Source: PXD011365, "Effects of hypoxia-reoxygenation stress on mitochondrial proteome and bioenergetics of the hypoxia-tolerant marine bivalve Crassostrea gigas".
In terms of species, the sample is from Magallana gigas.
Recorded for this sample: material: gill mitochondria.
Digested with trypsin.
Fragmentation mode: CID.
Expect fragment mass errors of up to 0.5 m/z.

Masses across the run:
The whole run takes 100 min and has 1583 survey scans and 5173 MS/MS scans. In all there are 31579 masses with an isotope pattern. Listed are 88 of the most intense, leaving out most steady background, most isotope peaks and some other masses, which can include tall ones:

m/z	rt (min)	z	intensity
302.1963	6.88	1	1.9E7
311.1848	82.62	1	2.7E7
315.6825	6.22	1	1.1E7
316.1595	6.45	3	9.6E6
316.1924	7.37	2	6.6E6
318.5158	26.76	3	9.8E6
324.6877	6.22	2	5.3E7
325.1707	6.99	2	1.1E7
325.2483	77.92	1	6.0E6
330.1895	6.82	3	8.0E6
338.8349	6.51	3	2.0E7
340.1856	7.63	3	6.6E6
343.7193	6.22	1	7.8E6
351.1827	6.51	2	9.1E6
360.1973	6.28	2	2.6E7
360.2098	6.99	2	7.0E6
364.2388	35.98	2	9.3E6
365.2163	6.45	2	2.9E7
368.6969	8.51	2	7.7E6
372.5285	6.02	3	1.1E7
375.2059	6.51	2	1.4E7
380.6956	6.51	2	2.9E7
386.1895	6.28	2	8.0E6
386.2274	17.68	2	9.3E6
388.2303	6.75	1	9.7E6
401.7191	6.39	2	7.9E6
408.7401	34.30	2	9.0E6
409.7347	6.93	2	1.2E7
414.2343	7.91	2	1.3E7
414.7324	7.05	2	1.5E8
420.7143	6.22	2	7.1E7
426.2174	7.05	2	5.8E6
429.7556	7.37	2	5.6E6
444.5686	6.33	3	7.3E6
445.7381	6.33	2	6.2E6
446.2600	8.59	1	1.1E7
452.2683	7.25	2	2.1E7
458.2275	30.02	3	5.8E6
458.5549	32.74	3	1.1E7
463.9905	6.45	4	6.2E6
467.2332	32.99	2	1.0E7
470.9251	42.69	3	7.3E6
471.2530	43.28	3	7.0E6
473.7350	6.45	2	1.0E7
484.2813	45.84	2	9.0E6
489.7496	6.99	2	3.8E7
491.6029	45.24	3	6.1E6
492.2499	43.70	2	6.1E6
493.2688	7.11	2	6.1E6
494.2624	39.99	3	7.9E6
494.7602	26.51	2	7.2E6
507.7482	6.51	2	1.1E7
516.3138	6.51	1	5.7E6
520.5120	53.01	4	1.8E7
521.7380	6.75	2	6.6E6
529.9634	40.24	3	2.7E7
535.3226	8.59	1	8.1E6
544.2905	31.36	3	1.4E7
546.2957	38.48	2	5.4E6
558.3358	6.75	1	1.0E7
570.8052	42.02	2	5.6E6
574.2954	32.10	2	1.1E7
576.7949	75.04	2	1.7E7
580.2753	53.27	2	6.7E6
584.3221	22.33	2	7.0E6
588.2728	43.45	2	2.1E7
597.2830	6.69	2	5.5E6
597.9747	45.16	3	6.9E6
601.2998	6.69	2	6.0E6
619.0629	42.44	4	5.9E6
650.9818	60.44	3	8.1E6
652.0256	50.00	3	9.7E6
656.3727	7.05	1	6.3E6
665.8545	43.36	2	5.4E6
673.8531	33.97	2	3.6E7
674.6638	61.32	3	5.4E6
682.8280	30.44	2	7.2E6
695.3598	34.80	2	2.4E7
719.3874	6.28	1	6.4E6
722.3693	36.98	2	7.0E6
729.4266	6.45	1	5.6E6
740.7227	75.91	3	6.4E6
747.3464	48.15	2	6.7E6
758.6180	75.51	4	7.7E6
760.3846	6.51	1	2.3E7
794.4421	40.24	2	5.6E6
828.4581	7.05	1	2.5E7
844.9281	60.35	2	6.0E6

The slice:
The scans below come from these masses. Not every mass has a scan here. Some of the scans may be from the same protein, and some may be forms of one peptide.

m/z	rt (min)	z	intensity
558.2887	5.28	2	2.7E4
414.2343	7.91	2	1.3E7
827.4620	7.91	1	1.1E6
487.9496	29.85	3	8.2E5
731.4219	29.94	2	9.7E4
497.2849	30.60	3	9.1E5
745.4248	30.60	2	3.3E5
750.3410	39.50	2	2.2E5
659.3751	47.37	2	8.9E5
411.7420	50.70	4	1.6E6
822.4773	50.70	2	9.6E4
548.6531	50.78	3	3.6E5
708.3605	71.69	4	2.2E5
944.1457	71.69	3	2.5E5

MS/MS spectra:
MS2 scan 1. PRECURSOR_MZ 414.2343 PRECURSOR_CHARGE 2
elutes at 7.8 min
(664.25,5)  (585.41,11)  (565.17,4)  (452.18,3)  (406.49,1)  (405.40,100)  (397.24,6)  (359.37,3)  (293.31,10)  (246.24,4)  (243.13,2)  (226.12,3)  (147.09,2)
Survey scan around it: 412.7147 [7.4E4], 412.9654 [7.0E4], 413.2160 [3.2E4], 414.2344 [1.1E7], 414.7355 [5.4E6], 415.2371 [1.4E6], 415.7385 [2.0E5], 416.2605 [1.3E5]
Peptide candidates: {"QNPELVK": "almost certain, 99%"}
Protein: NAD(P) transhydrogenase, mitochondrial (CGI_10012611, K1QU53, Magallana gigas)
Fragment assignments: 147.09 -> y1; 226.12 -> b2-NH3; 243.13 -> b2; 246.24 -> y2; 293.31 -> y5++; 359.37 -> y3; 405.40 -> p-H2O++; 452.18 -> b4-NH3; 565.17 -> b5-NH3; 585.41 -> y5; 664.25 -> b6-NH3

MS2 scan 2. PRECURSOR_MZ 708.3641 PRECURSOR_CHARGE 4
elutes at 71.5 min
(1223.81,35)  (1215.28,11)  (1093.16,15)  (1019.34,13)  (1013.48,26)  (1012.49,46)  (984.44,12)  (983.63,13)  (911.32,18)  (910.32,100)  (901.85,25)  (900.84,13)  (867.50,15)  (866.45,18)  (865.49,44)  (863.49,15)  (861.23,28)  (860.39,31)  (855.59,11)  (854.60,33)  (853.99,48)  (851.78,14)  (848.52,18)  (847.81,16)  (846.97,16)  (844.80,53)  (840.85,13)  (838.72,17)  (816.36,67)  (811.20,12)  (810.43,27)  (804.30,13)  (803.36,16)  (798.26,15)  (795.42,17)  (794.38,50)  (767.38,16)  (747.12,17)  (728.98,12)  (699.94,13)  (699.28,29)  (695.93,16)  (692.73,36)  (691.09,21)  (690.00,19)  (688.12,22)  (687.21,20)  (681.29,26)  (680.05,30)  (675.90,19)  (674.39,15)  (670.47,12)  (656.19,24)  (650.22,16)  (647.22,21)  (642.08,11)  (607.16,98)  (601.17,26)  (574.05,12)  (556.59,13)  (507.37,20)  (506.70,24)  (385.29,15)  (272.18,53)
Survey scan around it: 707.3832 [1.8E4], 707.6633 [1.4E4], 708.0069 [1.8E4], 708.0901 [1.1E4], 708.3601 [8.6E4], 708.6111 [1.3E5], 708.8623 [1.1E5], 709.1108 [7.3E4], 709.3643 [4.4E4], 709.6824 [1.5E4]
Peptide candidates: {"QNPELVKQLAEQNLNVFAM(ox)DM(ox)IPR": "highly likely, 90%"}
Protein: NAD(P) transhydrogenase, mitochondrial (CGI_10012611, K1QU53, Magallana gigas)
Fragment assignments: 272.18 -> y2; 385.29 -> y3; 647.22 -> y5; 690.00 -> b12++; 747.12 -> b13++; 794.38 -> y6; 795.42 -> y6 isotope; 803.36 -> b14++; 860.39 -> b15++; 865.49 -> y7; 866.45 -> y7 isotope; 910.32 -> b16++; 983.63 -> b17++; 1012.49 -> y8; 1013.48 -> y8 isotope; 1019.34 -> b18++; 1223.81 -> b21++

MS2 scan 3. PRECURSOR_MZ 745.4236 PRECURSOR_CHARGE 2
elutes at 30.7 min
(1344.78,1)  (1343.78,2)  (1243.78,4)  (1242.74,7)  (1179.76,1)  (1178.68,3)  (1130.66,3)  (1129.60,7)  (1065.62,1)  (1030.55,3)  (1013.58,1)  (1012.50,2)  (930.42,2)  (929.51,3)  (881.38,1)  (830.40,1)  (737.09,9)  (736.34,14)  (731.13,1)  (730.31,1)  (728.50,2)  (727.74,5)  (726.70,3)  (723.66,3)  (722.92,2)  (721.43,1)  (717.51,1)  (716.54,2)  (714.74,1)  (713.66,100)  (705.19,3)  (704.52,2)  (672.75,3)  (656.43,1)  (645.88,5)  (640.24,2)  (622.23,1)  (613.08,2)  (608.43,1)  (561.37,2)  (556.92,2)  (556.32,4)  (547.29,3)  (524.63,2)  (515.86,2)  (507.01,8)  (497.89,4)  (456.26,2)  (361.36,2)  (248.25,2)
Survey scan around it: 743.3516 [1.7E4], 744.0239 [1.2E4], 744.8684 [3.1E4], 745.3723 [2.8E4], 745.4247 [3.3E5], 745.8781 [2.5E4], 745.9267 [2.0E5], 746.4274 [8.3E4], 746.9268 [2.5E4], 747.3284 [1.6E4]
Peptide candidates: {"RVAM(ox)SPATVTVLTK": "almost certain, 99%"}
Protein: NAD(P) transhydrogenase, mitochondrial (CGI_10012611, K1QU53, Magallana gigas)
Fragment assignments: 361.36 -> y3; 456.26 -> b4-H2O; 507.01 -> b10-H2O++; 515.86 -> b10++; 736.34 -> p-H2O++; 830.40 -> b8; 1012.50 -> b10-H2O; 1030.55 -> b10; 1129.60 -> b11; 1130.66 -> b11 isotope; 1242.74 -> b12; 1243.78 -> b12 isotope; 1343.78 -> b13; 1344.78 -> b13 isotope

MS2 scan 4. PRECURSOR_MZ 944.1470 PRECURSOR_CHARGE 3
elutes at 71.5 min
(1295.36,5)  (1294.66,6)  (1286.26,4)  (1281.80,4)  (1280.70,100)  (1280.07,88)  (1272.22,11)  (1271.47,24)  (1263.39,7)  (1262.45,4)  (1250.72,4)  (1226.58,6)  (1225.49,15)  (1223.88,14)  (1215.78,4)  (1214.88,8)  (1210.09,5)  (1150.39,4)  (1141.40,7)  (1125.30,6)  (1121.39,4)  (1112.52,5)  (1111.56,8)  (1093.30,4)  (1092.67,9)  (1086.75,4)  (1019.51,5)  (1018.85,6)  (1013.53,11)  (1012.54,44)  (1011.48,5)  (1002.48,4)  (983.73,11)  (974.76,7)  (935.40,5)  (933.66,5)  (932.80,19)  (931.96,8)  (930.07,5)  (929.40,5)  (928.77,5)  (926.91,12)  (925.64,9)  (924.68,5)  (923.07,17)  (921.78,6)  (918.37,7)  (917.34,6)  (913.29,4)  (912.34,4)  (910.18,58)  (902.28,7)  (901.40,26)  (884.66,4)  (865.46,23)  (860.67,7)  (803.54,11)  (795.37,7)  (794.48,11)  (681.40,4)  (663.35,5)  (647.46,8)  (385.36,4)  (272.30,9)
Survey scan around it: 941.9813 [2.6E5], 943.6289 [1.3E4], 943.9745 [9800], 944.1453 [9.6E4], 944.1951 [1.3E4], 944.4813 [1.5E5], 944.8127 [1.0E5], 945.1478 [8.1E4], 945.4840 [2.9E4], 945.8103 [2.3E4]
Same neutral mass as scan 2, in a different charge state and at about the same time. Shared peaks include that scan's b17++, b21++, y2, y3, y5, y6, y7 and y8.
Peptide candidates: {"QNPELVKQLAEQNLNVFAM(ox)DM(ox)IPR": "almost certain, 99%"}
Protein: NAD(P) transhydrogenase, mitochondrial (CGI_10012611, K1QU53, Magallana gigas)
Fragment assignments: 272.30 -> y2; 385.36 -> y3; 647.46 -> y5; 663.35 -> b6-H2O; 681.40 -> b6; 794.48 -> y6; 795.37 -> y6 isotope; 803.54 -> b14++; 860.67 -> b15++; 865.46 -> y7; 910.18 -> b16++; 983.73 -> b17++; 1011.48 -> y17++; 1012.54 -> y8; 1013.53 -> y8 isotope; 1092.67 -> b19++; 1111.56 -> y9; 1112.52 -> y9 isotope; 1125.30 -> y19++; 1150.39 -> b20++; 1223.88 -> b21++; 1225.49 -> y10; 1226.58 -> y10 isotope; 1250.72 -> b11; 1271.47 -> b22-H2O++; 1280.07 -> b22++; 1294.66 -> y22++

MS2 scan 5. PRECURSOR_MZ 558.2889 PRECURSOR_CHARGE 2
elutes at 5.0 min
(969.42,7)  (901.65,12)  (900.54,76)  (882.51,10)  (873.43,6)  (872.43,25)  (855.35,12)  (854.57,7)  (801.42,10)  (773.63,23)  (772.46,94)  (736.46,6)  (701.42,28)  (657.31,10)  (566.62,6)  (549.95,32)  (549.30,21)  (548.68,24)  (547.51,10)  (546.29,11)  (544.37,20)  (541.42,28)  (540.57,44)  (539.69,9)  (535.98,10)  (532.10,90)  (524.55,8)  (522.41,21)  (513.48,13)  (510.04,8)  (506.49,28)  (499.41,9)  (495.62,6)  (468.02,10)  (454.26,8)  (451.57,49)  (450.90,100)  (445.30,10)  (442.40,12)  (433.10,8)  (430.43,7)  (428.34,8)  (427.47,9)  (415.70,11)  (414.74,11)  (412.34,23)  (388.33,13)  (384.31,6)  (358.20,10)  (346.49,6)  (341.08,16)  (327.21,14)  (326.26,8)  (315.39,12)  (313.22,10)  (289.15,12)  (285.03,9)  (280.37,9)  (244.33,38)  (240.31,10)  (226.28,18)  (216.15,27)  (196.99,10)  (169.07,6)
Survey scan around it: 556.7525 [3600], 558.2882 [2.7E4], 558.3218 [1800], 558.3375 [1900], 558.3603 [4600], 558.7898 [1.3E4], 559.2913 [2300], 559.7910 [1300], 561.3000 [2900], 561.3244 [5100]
Peptide candidates: {"SQKAEQEAPK": "almost certain, 99%"}
Protein: NAD(P) transhydrogenase, mitochondrial (CGI_10012611, K1QU53, Magallana gigas)
Fragment assignments: 216.15 -> b2; 226.28 -> y2-H2O; 244.33 -> y2; 315.39 -> y3; 326.26 -> b3-H2O; 327.21 -> b3-NH3; 450.90 -> y8++; 544.37 -> b5; 549.30 -> p-H2O++; 701.42 -> y6; 772.46 -> y7; 773.63 -> y7 isotope; 801.42 -> b7; 854.57 -> b8-H2O; 855.35 -> b8-NH3; 872.43 -> b8; 873.43 -> b8 isotope; 882.51 -> y8-H2O; 900.54 -> y8; 901.65 -> y8 isotope; 969.42 -> b9

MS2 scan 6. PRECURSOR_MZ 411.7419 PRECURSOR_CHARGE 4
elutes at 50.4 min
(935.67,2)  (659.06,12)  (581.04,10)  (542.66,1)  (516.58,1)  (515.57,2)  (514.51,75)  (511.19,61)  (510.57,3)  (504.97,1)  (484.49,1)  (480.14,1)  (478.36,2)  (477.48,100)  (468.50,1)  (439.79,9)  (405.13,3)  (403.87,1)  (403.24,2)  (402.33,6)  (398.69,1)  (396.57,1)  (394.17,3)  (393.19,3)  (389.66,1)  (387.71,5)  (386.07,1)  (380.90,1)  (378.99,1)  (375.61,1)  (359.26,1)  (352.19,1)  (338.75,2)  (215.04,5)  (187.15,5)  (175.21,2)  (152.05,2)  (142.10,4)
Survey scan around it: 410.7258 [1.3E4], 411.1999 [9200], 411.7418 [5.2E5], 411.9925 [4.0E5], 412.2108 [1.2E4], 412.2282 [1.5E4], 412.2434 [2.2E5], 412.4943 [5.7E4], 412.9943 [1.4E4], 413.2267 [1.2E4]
Peptide candidates: {"LTIGVPKEIFKNER": "almost certain, 99%"}
Protein: NAD(P) transhydrogenase, mitochondrial (CGI_10012611, K1QU53, Magallana gigas)
Fragment assignments: 187.15 -> a2; 215.04 -> b2; 387.71 -> y9+++; 439.79 -> y11+++; 477.48 -> y12+++; 511.19 -> y13+++; 581.04 -> y9++; 659.06 -> y11++

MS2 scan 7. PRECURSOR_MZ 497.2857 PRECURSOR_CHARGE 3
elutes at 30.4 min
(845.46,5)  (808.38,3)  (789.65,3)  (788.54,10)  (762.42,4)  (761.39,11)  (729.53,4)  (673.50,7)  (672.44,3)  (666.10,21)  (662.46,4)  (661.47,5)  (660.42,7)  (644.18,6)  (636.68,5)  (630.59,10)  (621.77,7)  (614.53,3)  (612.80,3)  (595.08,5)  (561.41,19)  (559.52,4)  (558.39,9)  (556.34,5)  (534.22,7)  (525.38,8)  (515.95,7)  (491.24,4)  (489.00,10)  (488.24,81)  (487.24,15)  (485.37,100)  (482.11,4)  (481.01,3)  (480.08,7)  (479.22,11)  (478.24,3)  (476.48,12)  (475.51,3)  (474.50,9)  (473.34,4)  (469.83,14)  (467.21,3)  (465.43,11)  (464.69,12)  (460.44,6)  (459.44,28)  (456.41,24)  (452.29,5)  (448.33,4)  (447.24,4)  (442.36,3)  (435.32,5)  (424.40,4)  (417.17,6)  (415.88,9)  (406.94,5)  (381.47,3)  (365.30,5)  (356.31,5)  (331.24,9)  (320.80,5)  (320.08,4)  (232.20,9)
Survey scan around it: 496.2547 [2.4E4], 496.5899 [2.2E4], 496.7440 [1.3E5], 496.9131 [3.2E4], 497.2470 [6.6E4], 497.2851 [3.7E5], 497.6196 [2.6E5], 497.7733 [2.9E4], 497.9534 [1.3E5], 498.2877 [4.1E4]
Peptide candidates: {"RVAM(ox)SPATVTVLTK": "almost certain, 98%"}
Protein: NAD(P) transhydrogenase, mitochondrial (CGI_10012611, K1QU53, Magallana gigas)
Fragment assignments: 381.47 -> y7++; 415.88 -> b8++; 465.43 -> b9++ or y9++; 474.50 -> b4; 475.51 -> b4 isotope; 561.41 -> y5 or b5; 660.42 -> y6; 729.53 -> b7; 761.39 -> y7; 762.42 -> y7 isotope

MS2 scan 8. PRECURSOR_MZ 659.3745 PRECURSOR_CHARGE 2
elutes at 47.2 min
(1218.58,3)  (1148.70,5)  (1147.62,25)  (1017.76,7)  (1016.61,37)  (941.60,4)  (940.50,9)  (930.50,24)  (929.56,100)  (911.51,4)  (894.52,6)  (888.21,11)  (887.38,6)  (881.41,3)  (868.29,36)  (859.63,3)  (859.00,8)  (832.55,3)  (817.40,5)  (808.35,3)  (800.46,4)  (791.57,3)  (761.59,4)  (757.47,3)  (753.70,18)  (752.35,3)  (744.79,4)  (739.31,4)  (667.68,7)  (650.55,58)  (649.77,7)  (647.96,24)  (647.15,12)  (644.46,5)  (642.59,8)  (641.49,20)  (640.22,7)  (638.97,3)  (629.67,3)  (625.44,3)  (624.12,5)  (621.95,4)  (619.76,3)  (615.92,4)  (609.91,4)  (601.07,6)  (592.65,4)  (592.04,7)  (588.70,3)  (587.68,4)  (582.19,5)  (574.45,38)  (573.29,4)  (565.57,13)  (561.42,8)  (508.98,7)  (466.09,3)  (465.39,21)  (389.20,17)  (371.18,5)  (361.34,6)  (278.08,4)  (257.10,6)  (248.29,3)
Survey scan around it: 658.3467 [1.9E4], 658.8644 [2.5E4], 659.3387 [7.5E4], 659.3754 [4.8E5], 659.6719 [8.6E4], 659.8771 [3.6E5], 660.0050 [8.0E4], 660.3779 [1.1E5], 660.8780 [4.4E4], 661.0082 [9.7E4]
Peptide candidates: {"VAMSPATVTVLTK": "almost certain, 99%"}
Protein: NAD(P) transhydrogenase, mitochondrial (CGI_10012611, K1QU53, Magallana gigas)
Fragment assignments: 248.29 -> y2; 361.34 -> y3; 371.18 -> b4-H2O; 389.20 -> b4; 465.39 -> y9++; 561.42 -> y5; 565.57 -> y11-H2O++; 574.45 -> y11++; 609.91 -> y12++; 650.55 -> p-H2O++; 739.31 -> b8-H2O; 757.47 -> b8; 761.59 -> y7; 832.55 -> y8; 911.51 -> y9-H2O; 929.56 -> y9; 930.50 -> y9 isotope; 940.50 -> b10-NH3; 941.60 -> b10-NH3 isotope; 1016.61 -> y10; 1017.76 -> y10 isotope; 1147.62 -> y11; 1148.70 -> y11 isotope

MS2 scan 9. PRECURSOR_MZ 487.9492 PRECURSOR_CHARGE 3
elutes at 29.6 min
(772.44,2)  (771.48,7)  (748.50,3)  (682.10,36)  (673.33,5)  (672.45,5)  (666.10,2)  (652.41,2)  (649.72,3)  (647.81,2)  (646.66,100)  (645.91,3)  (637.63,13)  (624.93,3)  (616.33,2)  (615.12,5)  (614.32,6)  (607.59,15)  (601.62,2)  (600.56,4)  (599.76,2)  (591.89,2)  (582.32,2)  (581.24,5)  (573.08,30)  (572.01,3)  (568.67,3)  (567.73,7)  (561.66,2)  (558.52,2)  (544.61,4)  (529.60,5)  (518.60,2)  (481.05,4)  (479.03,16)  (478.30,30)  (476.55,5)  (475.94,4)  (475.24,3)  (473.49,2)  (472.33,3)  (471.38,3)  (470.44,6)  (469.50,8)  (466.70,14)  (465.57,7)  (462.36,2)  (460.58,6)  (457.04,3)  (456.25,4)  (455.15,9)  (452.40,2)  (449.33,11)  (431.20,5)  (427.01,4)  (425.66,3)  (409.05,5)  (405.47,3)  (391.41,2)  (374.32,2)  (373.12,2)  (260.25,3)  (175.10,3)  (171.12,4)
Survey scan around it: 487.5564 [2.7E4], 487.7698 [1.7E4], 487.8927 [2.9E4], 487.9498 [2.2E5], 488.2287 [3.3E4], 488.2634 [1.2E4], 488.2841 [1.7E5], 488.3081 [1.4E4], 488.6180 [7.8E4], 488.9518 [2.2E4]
Peptide candidates: {"VAM(ox)SPATVTVLTKK": "more likely than not, 75%"}
Protein: NAD(P) transhydrogenase, mitochondrial (CGI_10012611, K1QU53, Magallana gigas), if the peptide is right
Fragment assignments: 171.12 -> b2; 449.33 -> y13-H2O+++ or y13-NH3+++; 455.15 -> y13+++; 478.30 -> b10-H2O++; 573.08 -> y11++; 637.63 -> y12-H2O++; 646.66 -> y12++; 682.10 -> y13++

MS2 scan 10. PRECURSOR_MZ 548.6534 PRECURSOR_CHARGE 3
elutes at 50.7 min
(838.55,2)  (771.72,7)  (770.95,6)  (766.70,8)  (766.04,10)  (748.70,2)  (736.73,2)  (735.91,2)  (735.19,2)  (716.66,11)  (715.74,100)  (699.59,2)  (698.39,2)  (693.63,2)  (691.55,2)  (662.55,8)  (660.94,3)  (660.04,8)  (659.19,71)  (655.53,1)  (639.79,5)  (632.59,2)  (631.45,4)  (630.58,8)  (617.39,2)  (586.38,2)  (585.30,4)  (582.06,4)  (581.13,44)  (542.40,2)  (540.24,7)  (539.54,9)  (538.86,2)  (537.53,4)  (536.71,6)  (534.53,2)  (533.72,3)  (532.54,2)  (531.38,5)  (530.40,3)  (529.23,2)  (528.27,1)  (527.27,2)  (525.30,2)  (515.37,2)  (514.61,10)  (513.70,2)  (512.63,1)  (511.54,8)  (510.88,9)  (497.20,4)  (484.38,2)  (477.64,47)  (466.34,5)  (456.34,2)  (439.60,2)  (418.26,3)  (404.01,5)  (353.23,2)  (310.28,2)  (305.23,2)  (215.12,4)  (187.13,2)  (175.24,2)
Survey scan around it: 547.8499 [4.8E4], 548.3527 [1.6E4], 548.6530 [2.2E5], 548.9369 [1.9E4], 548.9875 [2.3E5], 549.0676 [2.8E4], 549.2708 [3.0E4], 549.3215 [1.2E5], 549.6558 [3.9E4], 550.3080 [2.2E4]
Same neutral mass as scan 6, at another charge and at about the same time. Shared peaks include that scan's b2, y9++, y11++ and y12+++.
Peptide candidates: {"LTIGVPKEIFKNER": "almost certain, 99%"}
Protein: NAD(P) transhydrogenase, mitochondrial (CGI_10012611, K1QU53, Magallana gigas)
Fragment assignments: 187.13 -> a2; 215.12 -> b2; 418.26 -> y3; 466.34 -> b5-H2O; 477.64 -> y12+++; 581.13 -> y9++; 630.58 -> y10++; 659.19 -> y11++; 715.74 -> y12++; 766.04 -> y13++

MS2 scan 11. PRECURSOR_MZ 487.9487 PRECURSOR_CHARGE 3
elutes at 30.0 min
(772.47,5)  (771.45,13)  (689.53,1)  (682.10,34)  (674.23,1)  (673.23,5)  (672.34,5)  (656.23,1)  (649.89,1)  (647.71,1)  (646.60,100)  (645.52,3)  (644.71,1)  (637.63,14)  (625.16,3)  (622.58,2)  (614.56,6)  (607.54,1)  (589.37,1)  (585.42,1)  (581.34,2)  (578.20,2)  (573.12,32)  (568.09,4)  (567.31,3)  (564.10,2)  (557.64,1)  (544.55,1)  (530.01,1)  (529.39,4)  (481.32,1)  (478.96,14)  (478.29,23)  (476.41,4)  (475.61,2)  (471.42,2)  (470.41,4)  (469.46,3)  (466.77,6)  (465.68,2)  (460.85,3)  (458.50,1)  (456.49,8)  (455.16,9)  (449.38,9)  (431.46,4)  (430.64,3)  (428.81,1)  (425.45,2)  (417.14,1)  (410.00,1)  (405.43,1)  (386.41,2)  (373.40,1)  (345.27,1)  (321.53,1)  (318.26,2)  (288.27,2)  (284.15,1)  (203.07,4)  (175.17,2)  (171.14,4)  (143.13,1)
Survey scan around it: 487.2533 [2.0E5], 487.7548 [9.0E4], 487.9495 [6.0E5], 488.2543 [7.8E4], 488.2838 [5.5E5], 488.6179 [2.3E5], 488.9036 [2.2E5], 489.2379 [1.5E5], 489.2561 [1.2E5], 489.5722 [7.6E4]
Peptide candidates: {"VAM(ox)SPATVTVLTKK": "almost certain, 99%"}
Protein: NAD(P) transhydrogenase, mitochondrial (CGI_10012611, K1QU53, Magallana gigas)
Fragment assignments: 171.14 -> b2; 449.38 -> y13-NH3+++ or y13-H2O+++; 455.16 -> y13+++; 478.29 -> b10-H2O++; 529.39 -> y10++; 573.12 -> y11++ or b6; 637.63 -> y12-H2O++; 646.60 -> y12++; 682.10 -> y13++; 771.45 -> y7-NH3; 772.47 -> y7-NH3 isotope

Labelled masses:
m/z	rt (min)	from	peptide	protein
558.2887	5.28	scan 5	SQKAEQEAPK	NAD(P) transhydrogenase, mitochondrial (K1QU53)
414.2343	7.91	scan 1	QNPELVK	NAD(P) transhydrogenase, mitochondrial (K1QU53)
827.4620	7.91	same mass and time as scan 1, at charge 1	QNPELVK	NAD(P) transhydrogenase, mitochondrial (K1QU53)
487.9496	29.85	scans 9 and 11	VAM(ox)SPATVTVLTKK	NAD(P) transhydrogenase, mitochondrial (K1QU53)
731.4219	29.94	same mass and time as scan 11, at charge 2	VAM(ox)SPATVTVLTKK	NAD(P) transhydrogenase, mitochondrial (K1QU53)
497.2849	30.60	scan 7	RVAM(ox)SPATVTVLTK	NAD(P) transhydrogenase, mitochondrial (K1QU53)
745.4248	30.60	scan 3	RVAM(ox)SPATVTVLTK	NAD(P) transhydrogenase, mitochondrial (K1QU53)
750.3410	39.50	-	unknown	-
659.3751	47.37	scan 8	VAMSPATVTVLTK	NAD(P) transhydrogenase, mitochondrial (K1QU53)
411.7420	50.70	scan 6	LTIGVPKEIFKNER	NAD(P) transhydrogenase, mitochondrial (K1QU53)
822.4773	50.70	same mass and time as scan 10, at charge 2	LTIGVPKEIFKNER	NAD(P) transhydrogenase, mitochondrial (K1QU53)
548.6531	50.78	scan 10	LTIGVPKEIFKNER	NAD(P) transhydrogenase, mitochondrial (K1QU53)
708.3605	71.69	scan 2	QNPELVKQLAEQNLNVFAM(ox)DM(ox)IPR	NAD(P) transhydrogenase, mitochondrial (K1QU53)
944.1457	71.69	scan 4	QNPELVKQLAEQNLNVFAM(ox)DM(ox)IPR	NAD(P) transhydrogenase, mitochondrial (K1QU53)

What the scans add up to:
- Scans 1, 2, 3, 4, 5, 6, 7, 8, 10 and 11: 7 peptides of NAD(P) transhydrogenase, mitochondrial (CGI_10012611, K1QU53, Magallana gigas). These scans cover residues 37-46, 53-81 and 149-172 of its 1269 residues. Scan 9 may belong here too.